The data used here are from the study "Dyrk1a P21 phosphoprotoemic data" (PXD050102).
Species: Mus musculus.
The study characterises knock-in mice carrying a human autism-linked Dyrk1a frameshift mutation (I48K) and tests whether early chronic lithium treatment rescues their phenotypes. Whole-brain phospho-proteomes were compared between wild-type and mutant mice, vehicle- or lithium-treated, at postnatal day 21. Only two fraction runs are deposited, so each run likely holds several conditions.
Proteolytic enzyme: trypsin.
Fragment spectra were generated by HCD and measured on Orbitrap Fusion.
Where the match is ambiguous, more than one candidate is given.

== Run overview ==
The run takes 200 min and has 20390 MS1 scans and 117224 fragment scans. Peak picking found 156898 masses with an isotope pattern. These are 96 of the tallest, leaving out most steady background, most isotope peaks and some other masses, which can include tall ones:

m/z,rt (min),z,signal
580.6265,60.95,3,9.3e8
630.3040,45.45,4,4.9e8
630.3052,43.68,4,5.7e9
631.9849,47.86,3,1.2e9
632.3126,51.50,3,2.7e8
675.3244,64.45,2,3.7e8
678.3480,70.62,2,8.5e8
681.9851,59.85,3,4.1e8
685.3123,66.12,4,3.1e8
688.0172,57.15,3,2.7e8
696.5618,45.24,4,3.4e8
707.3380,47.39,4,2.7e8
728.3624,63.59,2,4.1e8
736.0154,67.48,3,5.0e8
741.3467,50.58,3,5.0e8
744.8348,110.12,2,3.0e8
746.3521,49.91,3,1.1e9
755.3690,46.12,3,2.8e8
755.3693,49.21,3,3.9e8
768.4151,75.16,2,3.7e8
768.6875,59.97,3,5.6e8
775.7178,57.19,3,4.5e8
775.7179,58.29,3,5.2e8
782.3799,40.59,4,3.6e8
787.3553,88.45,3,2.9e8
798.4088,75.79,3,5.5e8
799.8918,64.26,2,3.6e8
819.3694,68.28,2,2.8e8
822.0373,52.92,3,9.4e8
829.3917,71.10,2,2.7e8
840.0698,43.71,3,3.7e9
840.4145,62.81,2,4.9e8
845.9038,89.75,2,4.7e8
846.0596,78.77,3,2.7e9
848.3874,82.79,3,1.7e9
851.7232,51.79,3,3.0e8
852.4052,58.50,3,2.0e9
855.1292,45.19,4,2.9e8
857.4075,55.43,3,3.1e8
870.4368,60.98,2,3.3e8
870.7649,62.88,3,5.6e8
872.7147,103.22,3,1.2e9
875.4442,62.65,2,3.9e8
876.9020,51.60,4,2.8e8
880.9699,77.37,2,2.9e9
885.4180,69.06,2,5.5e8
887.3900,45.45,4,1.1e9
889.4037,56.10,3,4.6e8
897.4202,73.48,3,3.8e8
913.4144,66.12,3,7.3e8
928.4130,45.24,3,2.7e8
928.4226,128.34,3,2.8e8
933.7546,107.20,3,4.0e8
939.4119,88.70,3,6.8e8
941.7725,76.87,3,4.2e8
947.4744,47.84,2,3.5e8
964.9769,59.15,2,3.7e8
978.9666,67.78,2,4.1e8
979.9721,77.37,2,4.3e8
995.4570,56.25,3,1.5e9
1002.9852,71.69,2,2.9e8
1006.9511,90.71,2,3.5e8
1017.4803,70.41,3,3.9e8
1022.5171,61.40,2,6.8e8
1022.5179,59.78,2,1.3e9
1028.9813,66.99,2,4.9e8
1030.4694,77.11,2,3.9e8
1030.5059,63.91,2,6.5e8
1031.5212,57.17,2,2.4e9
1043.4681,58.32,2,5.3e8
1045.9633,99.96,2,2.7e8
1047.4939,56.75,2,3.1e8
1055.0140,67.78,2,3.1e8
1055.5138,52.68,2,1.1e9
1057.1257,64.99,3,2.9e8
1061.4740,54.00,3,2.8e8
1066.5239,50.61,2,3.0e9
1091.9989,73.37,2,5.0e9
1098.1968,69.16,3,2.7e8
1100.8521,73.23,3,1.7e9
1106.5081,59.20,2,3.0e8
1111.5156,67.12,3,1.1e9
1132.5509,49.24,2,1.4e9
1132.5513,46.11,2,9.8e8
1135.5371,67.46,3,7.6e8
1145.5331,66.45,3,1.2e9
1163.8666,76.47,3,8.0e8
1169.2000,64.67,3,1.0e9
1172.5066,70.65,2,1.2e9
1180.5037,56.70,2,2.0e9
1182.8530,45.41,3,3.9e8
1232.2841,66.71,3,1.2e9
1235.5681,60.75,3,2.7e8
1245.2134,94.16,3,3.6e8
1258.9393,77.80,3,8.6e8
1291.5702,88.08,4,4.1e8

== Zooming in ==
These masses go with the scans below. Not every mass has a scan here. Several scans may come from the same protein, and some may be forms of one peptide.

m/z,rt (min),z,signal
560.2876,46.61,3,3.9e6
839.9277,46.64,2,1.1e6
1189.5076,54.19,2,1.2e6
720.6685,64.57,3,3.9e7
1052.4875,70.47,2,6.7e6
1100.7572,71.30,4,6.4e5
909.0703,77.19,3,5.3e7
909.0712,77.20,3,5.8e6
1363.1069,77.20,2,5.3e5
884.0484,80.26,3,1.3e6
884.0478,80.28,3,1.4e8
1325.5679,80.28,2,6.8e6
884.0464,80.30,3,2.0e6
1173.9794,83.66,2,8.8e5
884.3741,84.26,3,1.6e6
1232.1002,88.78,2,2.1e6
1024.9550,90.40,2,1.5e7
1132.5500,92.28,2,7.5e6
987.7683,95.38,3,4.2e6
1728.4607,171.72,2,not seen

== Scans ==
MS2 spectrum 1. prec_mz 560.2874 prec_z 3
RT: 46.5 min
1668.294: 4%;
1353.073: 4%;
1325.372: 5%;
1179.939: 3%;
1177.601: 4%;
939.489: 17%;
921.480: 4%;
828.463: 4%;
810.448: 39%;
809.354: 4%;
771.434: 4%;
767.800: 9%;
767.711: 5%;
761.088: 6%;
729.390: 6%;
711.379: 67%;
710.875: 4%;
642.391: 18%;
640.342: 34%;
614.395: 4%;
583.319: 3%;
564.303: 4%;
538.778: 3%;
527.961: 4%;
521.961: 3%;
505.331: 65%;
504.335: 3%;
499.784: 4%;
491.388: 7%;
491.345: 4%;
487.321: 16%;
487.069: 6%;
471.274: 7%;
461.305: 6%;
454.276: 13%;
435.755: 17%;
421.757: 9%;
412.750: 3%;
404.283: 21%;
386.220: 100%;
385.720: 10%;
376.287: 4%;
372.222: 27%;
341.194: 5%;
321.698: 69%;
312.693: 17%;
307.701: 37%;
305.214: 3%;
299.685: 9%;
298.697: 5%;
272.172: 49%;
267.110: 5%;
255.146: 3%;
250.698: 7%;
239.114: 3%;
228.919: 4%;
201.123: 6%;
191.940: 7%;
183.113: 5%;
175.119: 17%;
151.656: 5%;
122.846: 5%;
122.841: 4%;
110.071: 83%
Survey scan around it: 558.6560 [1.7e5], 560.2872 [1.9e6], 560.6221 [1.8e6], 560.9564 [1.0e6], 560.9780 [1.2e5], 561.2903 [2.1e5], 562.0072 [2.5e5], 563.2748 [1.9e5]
Call: [TMTpro]-VTHEVAGELS[Phospho]PR
How sure: firm
Annotation:
| m/z | ion |
|---|---|
| 386.220 | b4++ |
| 110.071 | immonium H |
| 321.698 | b3++ |
| 711.379 | y7-H3PO4 |
| 505.331 | b2 |
| 272.172 | y2 |
| 810.448 | y8-H3PO4 |
| 640.342 | y6-H3PO4 |
| 404.283 | b1 |
| 642.391 | b3 |
| 175.119 | y1 |
| 312.693 | b3-H2O++ |
| 939.489 | y9-H3PO4 |
| 435.755 | b5++ |
| 487.321 | b2-H2O |
| 454.276 | y4-H3PO4 |
| 471.274 | b6++ |
| 267.110 | int(HE) |
| 341.194 | y3-H3PO4 |
| 376.287 | a1 |
| 809.354 | y7 |
| 564.303 | b8++ |
| 771.434 | b4 |
| 614.395 | a3 |
| 1177.601 | y11-H3PO4 |
| 499.784 | b7++ |
| 305.214 | cleaved tag |
| 239.114 | int(TH) |
| 538.778 | y10-H3PO4++ |
| 255.146 | y2-NH3 |
| 583.319 | y5-H3PO4 |

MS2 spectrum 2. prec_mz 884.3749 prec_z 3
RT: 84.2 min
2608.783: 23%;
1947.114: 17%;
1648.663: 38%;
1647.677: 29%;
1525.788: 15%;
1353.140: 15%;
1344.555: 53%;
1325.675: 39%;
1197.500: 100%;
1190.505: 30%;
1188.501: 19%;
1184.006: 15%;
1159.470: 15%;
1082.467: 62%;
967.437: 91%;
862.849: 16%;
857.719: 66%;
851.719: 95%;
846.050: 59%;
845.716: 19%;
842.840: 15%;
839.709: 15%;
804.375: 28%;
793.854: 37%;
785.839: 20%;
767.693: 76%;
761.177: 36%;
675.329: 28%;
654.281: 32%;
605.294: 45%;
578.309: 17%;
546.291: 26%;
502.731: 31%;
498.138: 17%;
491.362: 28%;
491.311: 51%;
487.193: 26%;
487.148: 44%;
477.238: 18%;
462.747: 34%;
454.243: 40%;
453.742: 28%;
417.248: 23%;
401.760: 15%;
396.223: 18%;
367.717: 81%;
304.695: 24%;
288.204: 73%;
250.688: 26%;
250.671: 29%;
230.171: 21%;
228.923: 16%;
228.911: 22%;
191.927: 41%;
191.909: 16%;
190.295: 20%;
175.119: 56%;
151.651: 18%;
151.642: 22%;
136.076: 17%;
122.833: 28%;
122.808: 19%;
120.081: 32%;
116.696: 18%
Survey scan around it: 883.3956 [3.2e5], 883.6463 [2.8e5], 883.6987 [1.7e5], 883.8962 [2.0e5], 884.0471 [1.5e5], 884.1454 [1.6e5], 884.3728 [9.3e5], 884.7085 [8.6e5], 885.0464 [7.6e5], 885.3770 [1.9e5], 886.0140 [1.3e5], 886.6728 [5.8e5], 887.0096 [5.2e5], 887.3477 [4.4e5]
Call: [TMTpro]-FRGSGDT[Phospho]SN[Deamidated]FDDYEEEEIR
How sure: good
Annotation:
| m/z | ion |
|---|---|
| 1197.500 | y9 |
| 851.719 | precursor-H3PO4+++ |
| 967.437 | y7 |
| 367.717 | b4-H2O++ |
| 288.204 | y2 |
| 1082.467 | y8 |
| 175.119 | y1 |
| 1344.555 | y10 |
| 605.294 | b9-H3PO4++ |
| 793.854 | b12-H3PO4++ |
| 462.747 | b6++ |
| 120.081 | immonium F |
| 654.281 | b9++ |
| 453.742 | b6-H2O++ |
| 804.375 | y6 |
| 675.329 | y5 |
| 546.291 | y4 |
| 304.695 | b2++ |
| 417.248 | y3 |
| 396.223 | b5-H2O++ |
| 136.076 | immonium Y |
| 842.840 | b12++ |

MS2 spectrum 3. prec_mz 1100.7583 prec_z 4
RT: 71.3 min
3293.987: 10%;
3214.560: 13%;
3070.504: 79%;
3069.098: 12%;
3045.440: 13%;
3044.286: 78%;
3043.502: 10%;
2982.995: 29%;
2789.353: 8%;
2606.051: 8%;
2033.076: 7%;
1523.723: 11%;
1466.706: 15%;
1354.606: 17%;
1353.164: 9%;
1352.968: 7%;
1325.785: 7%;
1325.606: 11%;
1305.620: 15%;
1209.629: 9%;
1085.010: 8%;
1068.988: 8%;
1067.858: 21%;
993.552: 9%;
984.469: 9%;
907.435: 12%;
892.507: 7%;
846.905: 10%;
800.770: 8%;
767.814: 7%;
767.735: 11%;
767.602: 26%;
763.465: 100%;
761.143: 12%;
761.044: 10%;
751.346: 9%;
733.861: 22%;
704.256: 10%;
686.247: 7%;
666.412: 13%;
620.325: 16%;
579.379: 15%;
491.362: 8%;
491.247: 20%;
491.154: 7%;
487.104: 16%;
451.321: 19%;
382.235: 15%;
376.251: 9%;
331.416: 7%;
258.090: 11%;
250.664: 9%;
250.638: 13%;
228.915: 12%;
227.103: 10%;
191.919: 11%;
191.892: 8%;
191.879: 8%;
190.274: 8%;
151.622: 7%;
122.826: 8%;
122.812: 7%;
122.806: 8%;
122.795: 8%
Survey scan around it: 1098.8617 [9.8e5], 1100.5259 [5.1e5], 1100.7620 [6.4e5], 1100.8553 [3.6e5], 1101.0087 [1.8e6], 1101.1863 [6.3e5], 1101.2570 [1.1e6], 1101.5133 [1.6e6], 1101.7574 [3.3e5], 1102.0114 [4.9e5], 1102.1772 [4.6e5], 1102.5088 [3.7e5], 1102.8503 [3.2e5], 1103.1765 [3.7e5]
Call: [TMTpro]-AEDGTEDS[Phospho]EEEGK[TMTpro]AETLGGNPEPC[Carbamidomethyl]SETEPSQK[TMTpro]
How sure: good
Annotation:
| m/z | ion |
|---|---|
| 763.465 | y4 |
| 733.861 | y10++ |
| 451.321 | y1 |
| 1354.606 | b20++ |
| 620.325 | b3 |
| 579.379 | y2 |
| 1305.620 | b20-H3PO4++ |
| 1466.706 | y10 |
| 382.235 | y4++ |
| 666.412 | y3 |
| 907.435 | b6 |
| 704.256 | int(PC[Carbamidomethyl]SETE) |
| 846.905 | y12++ |
| 993.552 | y6 |
| 984.469 | b13-H3PO4++ |
| 376.251 | b1 |
| 1209.629 | y8 |
| 1068.988 | b14++ |
| 892.507 | y5 |

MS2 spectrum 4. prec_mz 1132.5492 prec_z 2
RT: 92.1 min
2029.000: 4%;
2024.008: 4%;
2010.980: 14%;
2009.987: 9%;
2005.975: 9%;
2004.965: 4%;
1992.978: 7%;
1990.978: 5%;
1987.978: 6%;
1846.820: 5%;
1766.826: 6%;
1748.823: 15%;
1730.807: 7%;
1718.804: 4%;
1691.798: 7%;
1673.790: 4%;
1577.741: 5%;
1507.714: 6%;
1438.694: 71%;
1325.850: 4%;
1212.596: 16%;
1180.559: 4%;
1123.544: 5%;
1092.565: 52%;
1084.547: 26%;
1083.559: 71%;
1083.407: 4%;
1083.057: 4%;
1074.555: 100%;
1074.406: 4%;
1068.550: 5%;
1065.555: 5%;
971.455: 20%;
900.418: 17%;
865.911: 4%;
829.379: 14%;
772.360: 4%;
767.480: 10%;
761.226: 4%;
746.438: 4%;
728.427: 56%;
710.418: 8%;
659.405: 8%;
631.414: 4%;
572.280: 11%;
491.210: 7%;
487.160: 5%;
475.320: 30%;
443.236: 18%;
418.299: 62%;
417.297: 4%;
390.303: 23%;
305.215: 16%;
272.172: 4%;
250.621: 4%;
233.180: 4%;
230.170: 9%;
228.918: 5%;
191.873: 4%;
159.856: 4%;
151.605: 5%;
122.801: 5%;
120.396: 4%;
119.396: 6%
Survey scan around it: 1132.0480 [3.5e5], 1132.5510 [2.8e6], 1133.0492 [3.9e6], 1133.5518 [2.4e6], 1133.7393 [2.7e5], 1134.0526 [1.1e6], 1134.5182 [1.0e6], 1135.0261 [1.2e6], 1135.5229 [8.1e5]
Call: [TMTpro]-LGPSS[Phospho]PEQLAAGAEEGGGPR
How sure: firm
Annotation:
| m/z | ion |
|---|---|
| 1083.559 | precursor-H3PO4++ |
| 1438.694 | y15 |
| 418.299 | b1 |
| 728.427 | b5-H3PO4 |
| 475.320 | b2 |
| 1084.547 | y12 |
| 390.303 | a1 |
| 971.455 | y11 |
| 443.236 | y5 |
| 900.418 | y10 |
| 305.215 | cleaved tag |
| 1212.596 | y13 |
| 1748.823 | y19-H3PO4 |
| 829.379 | y9 |
| 572.280 | y6 |
| 659.405 | b4 |
| 1691.798 | y18-H3PO4 |
| 1507.714 | y16-H3PO4 |
| 1123.544 | precursor-H2O++ |
| 772.360 | y8 |
| 1180.559 | b8 |
| 631.414 | a4 |
| 272.172 | y2 |

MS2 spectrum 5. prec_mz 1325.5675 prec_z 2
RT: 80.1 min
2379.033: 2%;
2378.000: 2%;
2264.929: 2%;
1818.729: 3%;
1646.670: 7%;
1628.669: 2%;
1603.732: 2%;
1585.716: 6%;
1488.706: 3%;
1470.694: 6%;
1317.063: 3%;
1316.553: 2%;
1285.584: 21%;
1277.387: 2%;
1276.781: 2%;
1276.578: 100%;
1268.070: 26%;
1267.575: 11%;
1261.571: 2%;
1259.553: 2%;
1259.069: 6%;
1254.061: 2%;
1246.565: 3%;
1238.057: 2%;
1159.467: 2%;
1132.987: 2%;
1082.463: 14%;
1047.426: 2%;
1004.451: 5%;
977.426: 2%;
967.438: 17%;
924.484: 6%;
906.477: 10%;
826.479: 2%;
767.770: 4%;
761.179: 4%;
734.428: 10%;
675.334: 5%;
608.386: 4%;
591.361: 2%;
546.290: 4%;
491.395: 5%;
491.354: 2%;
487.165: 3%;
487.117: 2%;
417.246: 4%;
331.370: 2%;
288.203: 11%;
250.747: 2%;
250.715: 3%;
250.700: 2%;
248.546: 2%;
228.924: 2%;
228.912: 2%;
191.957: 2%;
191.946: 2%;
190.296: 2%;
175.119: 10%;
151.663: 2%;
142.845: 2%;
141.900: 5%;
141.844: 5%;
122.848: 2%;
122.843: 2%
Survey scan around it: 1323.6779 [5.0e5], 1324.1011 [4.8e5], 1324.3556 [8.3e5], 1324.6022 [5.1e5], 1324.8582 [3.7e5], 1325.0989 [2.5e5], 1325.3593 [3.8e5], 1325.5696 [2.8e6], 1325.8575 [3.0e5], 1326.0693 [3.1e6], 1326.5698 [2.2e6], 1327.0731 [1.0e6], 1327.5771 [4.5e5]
Against scan 2, the neutral mass is about 0.98 Da lighter. Shared peaks include scan 2's y1, y2, y3, y4, y5, y7 and y8.
Call: [TMTpro]-FRGS[Phospho]GDTSNFDDYEEEEIR
How sure: firm
Annotation:
| m/z | ion |
|---|---|
| 1276.578 | precursor-H3PO4++ |
| 967.438 | y7 |
| 1082.463 | y8 |
| 288.203 | y2 |
| 175.119 | y1 |
| 734.428 | b4-H3PO4 |
| 906.477 | b6-H3PO4 |
| 1646.670 | y13 |
| 1585.716 | b12-H3PO4 |
| 1470.694 | b11-H3PO4 |
| 1004.451 | b6 |
| 675.334 | y5 |
| 546.290 | y4 |
| 417.246 | y3 |
| 608.386 | b2 |
| 1317.063 | precursor-NH3++ |
| 1818.729 | y15 |
| 1132.987 | b17-H3PO4++ |
| 1316.553 | precursor-H2O++ |
| 591.361 | b2-NH3 |
| 1628.669 | y13-H2O |

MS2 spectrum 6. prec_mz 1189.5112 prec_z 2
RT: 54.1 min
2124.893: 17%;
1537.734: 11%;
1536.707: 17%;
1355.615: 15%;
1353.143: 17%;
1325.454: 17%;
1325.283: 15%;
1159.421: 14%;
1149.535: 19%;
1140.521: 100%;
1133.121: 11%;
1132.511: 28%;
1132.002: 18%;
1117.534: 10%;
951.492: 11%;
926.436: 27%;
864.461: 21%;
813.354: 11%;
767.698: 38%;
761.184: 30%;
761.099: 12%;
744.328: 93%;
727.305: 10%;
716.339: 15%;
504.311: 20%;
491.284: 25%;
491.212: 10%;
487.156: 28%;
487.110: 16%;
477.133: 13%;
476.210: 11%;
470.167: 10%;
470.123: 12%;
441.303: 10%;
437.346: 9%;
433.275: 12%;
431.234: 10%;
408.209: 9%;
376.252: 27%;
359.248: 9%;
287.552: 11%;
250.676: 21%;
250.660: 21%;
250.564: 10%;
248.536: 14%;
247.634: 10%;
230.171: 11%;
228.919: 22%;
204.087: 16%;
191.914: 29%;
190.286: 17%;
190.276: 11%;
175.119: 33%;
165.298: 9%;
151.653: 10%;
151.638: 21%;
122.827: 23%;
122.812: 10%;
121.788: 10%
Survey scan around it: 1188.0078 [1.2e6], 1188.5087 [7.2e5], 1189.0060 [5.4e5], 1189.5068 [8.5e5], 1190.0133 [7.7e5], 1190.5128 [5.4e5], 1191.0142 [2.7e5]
Call: [TMTpro]-AGATC[Carbamidomethyl]VSQC[Carbamidomethyl]DLS[Phospho]PGNGEDR
How sure: firm
Annotation:
| m/z | ion |
|---|---|
| 1140.521 | precursor-H3PO4++ |
| 744.328 | y7 |
| 175.119 | y1 |
| 926.436 | y9-H3PO4 |
| 376.252 | b1 |
| 864.461 | b6 |
| 504.311 | b3 |
| 1536.707 | b12-H3PO4 |
| 433.275 | b2 |
| 813.354 | y8-H3PO4 |
| 476.210 | y4 |
| 951.492 | b7 |
| 727.305 | y7-NH3 |

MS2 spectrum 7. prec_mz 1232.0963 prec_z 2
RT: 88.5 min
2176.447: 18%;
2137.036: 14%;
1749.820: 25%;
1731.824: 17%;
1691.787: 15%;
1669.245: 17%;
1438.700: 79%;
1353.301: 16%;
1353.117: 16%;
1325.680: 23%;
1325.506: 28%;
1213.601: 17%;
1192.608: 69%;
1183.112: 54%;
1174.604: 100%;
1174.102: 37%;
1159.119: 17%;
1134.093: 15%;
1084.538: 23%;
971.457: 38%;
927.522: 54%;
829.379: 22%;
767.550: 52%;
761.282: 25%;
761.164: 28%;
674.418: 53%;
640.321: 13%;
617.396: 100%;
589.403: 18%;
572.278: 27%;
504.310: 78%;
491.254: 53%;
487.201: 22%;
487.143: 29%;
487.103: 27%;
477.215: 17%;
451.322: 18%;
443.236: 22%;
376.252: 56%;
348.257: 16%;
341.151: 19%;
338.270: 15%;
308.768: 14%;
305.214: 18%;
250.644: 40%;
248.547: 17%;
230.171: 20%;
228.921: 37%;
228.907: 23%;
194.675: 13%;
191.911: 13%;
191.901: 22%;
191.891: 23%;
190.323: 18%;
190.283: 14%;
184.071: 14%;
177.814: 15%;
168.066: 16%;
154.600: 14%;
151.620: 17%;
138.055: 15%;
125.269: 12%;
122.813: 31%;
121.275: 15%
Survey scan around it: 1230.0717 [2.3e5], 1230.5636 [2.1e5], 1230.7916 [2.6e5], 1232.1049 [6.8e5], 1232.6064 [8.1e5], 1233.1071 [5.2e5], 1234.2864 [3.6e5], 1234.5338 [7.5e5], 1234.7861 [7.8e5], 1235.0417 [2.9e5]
Compared with scan 4, this peptide measures about 199.09 Da heavier. The peaks in common include scan 4's y5, y6, y9, y11, y12 and y15. Moved by the same mass: scan 4's b1 to 617.396 (b3 here), b2 to 674.418 (b4 here).
Call: [TMTpro]-AQLGPSS[Phospho]PEQLAAGAEEGGGPR
How sure: fair
Other possibilities: [TMTpro]-AQLGPS[Phospho]SPEQLAAGAEEGGGPR, speculative
Annotation (top candidate):
| m/z | ion |
|---|---|
| 617.396 | b3 |
| 1438.700 | y15 |
| 504.310 | b2 |
| 376.252 | b1 |
| 1183.112 | precursor-H3PO4++ |
| 927.522 | b7-H3PO4 |
| 674.418 | b4 |
| 971.457 | y11 |
| 572.278 | y6 |
| 1084.538 | y12 |
| 829.379 | y9 |
| 443.236 | y5 |
| 305.214 | cleaved tag |
| 589.403 | a3 |
| 348.257 | a1 |
| 1691.787 | y18-H3PO4 |

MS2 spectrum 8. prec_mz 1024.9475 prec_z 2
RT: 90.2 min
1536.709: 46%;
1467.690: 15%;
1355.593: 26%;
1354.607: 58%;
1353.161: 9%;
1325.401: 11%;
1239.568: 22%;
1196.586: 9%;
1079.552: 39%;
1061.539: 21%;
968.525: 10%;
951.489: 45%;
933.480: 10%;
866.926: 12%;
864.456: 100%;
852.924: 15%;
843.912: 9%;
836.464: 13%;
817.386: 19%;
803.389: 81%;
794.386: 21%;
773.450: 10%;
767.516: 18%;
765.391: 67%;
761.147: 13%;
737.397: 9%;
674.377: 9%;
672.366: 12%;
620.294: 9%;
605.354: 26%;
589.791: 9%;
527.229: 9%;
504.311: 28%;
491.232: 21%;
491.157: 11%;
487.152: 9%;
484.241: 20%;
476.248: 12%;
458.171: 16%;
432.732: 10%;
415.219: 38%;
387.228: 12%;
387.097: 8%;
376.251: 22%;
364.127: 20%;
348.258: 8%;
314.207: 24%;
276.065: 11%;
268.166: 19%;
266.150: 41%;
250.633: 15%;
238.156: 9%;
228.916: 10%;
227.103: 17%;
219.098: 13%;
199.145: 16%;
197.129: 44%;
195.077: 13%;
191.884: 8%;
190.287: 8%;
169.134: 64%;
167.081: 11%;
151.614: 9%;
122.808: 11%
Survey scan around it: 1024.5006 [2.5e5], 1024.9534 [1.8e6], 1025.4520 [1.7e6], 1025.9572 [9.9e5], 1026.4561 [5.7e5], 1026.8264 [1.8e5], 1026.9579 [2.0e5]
Call: [TMTpro]-AGATC[Carbamidomethyl]VSQC[Carbamidomethyl]DLS[Phospho]PVAE
How sure: firm
Annotation:
| m/z | ion |
|---|---|
| 864.456 | b6 |
| 765.391 | b5 |
| 169.134 | int(PV-CO) |
| 1354.607 | b10 |
| 1536.709 | b12-H3PO4 |
| 951.489 | b7 |
| 197.129 | int(PV) |
| 1079.552 | b8 |
| 415.219 | y4 |
| 504.311 | b3 |
| 605.354 | b4 |
| 376.251 | b1 |
| 1239.568 | b9 |
| 1061.539 | b8-H2O |
| 364.127 | int(S[Phospho]PV) |
| 484.241 | y5-H3PO4 |
| 268.166 | int(PVA) |
| 1467.690 | b11 |
| 836.464 | a6 |
| 219.098 | y2 |
| 276.065 | int(C[Carbamidomethyl]D) |
| 491.157 | int(SQC[Carbamidomethyl]D) |
| 933.480 | b7-H2O |
| 737.397 | a5 |
| 348.258 | a1 |

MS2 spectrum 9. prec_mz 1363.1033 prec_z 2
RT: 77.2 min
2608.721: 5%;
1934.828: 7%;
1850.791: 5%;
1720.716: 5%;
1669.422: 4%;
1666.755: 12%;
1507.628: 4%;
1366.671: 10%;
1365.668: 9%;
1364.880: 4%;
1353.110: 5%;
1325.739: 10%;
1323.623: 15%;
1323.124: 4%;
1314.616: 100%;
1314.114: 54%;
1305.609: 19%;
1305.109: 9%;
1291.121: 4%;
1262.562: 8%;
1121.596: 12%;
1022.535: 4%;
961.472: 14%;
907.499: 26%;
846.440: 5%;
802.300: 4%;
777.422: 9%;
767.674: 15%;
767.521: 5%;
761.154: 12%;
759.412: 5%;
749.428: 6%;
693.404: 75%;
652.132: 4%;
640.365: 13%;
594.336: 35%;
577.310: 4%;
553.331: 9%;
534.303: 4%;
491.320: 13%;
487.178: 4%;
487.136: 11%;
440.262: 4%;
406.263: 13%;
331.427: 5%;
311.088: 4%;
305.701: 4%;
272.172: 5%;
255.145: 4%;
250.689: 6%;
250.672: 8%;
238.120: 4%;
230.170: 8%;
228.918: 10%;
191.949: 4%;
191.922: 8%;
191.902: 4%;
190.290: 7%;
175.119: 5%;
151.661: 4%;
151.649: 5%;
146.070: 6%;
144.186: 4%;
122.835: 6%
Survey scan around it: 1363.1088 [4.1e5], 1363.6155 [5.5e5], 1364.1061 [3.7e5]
Call: [TMTpro]-TFSHS[Phospho]DGEDEDVDVDVPGPAPR
How sure: firm
Annotation:
| m/z | ion |
|---|---|
| 1314.616 | precursor-H3PO4++ M+1 |
| 693.404 | y7 |
| 1314.114 | precursor-H3PO4++ |
| 594.336 | y6 |
| 907.499 | y9 |
| 961.472 | b6-H3PO4 |
| 640.365 | b3 |
| 406.263 | b1 |
| 1121.596 | y11 |
| 1666.755 | y16 |
| 1366.671 | y13 M+1 |
| 553.331 | b2 |
| 777.422 | b4 |
| 1365.668 | y13 |
| 1262.562 | b9-H3PO4 |
| 1934.828 | b15-H3PO4 |
| 749.428 | a4 |
| 272.172 | y2 |
| 759.412 | b4-H2O |
| 1720.716 | b13-H3PO4 |
| 175.119 | y1 |
| 846.440 | b5-H3PO4 |
| 1850.791 | y18-H3PO4 |
| 255.145 | y2-NH3 |
| 440.262 | y4 |
| 577.310 | y6-NH3 |
| 1022.535 | y10 |

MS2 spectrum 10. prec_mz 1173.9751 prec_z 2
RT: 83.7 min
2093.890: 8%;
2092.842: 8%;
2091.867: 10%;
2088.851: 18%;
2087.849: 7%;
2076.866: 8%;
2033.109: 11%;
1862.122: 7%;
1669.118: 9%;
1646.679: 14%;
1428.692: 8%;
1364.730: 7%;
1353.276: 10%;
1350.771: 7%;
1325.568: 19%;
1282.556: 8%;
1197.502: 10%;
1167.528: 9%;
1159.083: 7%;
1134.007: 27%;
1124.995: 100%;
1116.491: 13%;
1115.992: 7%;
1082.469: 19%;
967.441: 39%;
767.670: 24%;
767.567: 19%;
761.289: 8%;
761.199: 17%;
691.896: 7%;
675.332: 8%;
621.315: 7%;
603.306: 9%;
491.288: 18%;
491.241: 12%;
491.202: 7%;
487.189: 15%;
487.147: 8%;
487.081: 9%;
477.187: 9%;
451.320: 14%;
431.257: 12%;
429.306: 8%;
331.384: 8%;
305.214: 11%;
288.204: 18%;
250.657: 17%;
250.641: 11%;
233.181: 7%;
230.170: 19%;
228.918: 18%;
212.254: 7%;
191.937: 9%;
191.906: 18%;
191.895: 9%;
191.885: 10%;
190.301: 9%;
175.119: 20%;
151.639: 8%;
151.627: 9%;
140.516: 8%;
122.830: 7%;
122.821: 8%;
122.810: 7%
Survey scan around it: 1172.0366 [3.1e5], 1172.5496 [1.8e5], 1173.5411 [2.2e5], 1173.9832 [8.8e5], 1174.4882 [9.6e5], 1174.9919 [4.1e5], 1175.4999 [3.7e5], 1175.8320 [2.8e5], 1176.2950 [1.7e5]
Against scan 5, this peptide measures about 303.18 Da lighter. Recurring here: that scan's y1, y2, y5, y7, y8 and y13.
Call: [TMTpro]-GS[Phospho]GDTSNFDDYEEEEIR
How sure: good
Annotation:
| m/z | ion |
|---|---|
| 1124.995 | precursor-H3PO4++ |
| 967.441 | y7 |
| 175.119 | y1 |
| 1082.469 | y8 |
| 288.204 | y2 |
| 1646.679 | y13 |
| 431.257 | b2-H3PO4 |
| 305.214 | cleaved tag |
| 1197.502 | y9 |
| 1167.528 | b9-H3PO4 |
| 603.306 | b4-H3PO4 |
| 1282.556 | b10-H3PO4 |
| 675.332 | y5 |

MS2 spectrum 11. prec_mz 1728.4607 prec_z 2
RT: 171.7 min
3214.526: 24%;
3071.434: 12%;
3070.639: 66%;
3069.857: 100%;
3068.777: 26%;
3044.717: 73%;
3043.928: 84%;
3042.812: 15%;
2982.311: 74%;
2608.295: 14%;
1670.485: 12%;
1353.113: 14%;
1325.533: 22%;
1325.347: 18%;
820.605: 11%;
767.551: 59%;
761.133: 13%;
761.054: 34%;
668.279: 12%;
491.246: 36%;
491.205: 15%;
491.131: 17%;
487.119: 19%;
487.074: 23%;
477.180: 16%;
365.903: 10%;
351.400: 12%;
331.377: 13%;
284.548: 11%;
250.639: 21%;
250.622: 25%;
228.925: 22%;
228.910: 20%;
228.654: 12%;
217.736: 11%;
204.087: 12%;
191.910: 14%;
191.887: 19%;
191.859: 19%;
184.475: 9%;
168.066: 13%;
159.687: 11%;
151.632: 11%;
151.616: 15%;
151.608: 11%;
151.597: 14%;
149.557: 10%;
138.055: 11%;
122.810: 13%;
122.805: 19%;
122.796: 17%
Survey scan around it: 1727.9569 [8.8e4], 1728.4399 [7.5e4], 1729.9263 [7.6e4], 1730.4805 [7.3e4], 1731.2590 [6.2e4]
Call: no peptide assigned

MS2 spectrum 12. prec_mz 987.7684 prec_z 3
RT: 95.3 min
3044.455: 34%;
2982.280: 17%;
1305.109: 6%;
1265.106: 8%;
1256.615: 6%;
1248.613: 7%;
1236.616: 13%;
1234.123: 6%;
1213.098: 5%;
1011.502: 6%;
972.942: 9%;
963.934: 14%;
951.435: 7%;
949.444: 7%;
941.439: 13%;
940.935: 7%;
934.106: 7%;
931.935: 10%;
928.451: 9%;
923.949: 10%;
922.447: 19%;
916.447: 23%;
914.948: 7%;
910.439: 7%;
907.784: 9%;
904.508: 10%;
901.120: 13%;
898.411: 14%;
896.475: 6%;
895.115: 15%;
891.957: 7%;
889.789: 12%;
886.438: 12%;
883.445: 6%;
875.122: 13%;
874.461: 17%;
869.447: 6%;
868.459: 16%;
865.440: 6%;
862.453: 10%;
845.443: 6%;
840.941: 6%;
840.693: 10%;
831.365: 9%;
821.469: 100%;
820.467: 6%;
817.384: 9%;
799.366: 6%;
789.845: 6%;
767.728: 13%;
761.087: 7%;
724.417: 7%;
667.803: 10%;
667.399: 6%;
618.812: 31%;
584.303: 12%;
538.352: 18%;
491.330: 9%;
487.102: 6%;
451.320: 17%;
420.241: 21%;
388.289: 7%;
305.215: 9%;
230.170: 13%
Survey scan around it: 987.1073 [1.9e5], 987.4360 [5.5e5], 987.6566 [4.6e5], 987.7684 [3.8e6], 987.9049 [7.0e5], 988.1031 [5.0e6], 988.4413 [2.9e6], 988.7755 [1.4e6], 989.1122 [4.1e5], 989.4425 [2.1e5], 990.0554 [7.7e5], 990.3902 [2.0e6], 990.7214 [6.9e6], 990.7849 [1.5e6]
Call: [TMTpro]-DYGEELRS[Phospho]PM[Oxidation]T[Phospho]SLT[Phospho]PGESK[TMTpro]
How sure: good
Other possibilities: [TMTpro]-DYGEELRS[Phospho]PM[Oxidation]TS[Phospho]LT[Phospho]PGESK[TMTpro], speculative; [TMTpro]-DYGEELRS[Phospho]PM[Oxidation]T[Phospho]S[Phospho]LTPGESK[TMTpro], speculative
Annotation (top candidate):
| m/z | ion |
|---|---|
| 821.469 | y5 |
| 618.812 | b8-H3PO4++ |
| 420.241 | b1 |
| 538.352 | y2 |
| 451.320 | y1 |
| 898.411 | b5 |
| 1236.616 | b8-H3PO4 |
| 584.303 | b7++ |
| 667.803 | b8++ |
| 904.508 | y6-H3PO4 |
| 305.215 | cleaved tag |
| 831.365 | b11-H3PO4++ |
| 724.417 | y4 |
| 667.399 | y3 |
| 1011.502 | b6 |
| 789.845 | b10++ |

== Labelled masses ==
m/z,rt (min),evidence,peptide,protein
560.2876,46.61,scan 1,[TMTpro]-VTHEVAGELS[Phospho]PR,Peak1
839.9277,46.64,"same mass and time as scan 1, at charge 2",[TMTpro]-VTHEVAGELS[Phospho]PR,Peak1
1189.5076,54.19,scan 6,[TMTpro]-AGATC[Carbamidomethyl]VSQC[Carbamidomethyl]DLS[Phospho]PGNGEDR,Ctu1
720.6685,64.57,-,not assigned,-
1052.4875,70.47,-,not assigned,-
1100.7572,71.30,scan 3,[TMTpro]-AEDGTEDS[Phospho]EEEGK[TMTpro]AETLGGNPEPC[Carbamidomethyl]SETEPSQK[TMTpro],Peak1
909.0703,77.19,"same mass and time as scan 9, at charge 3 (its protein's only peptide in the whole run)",[TMTpro]-TFSHS[Phospho]DGEDEDVDVDVPGPAPR,Pde8a (rests on one peptide)
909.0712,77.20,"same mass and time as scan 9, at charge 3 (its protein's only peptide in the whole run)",[TMTpro]-TFSHS[Phospho]DGEDEDVDVDVPGPAPR,Pde8a (rests on one peptide)
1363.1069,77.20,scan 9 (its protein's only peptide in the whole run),[TMTpro]-TFSHS[Phospho]DGEDEDVDVDVPGPAPR,Pde8a (rests on one peptide)
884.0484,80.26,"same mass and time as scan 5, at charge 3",[TMTpro]-FRGS[Phospho]GDTSNFDDYEEEEIR,Prkacb
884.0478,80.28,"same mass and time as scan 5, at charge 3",[TMTpro]-FRGS[Phospho]GDTSNFDDYEEEEIR,Prkacb
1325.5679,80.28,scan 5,[TMTpro]-FRGS[Phospho]GDTSNFDDYEEEEIR,Prkacb
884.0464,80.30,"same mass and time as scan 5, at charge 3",[TMTpro]-FRGS[Phospho]GDTSNFDDYEEEEIR,Prkacb
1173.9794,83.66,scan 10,[TMTpro]-GS[Phospho]GDTSNFDDYEEEEIR,Prkacb
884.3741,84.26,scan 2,[TMTpro]-FRGSGDT[Phospho]SN[Deamidated]FDDYEEEEIR,Prkacb
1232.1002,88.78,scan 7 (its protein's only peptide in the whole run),[TMTpro]-AQLGPSS[Phospho]PEQLAAGAEEGGGPR (site uncertain),Purb (rests on one peptide)
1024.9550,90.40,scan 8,[TMTpro]-AGATC[Carbamidomethyl]VSQC[Carbamidomethyl]DLS[Phospho]PVAE,Ctu1
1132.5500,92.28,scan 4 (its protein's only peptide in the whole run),[TMTpro]-LGPSS[Phospho]PEQLAAGAEEGGGPR,Purb (rests on one peptide)
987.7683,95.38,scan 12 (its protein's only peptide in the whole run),[TMTpro]-DYGEELRS[Phospho]PM[Oxidation]T[Phospho]SLT[Phospho]PGESK[TMTpro] (site uncertain),Syt11 (rests on one peptide)
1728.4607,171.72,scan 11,not assigned,-

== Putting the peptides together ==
- Scans 1 and 3: 2 peptides of Inactive tyrosine-protein kinase PEAK1 (Peak1, Q69Z38). These scans cover residues 1041-1052 and 1403-1434 of its 1735 residues.
- Scans 2, 5 and 10: 2 peptides of cAMP-dependent protein kinase catalytic subunit beta (Prkacb, P68181). These scans cover residues 319-337 of its 351 residues.
- Scans 4 and 7: 2 peptides of Transcriptional regulator protein Pur-beta (Purb, O35295). These scans cover residues 107-128 of its 324 residues.
- Scans 6 and 8: 2 peptides of Cytoplasmic tRNA 2-thiolation protein 1 (Ctu1, Q99J10). These scans cover residues 367-385 and 405-420 of its 420 residues.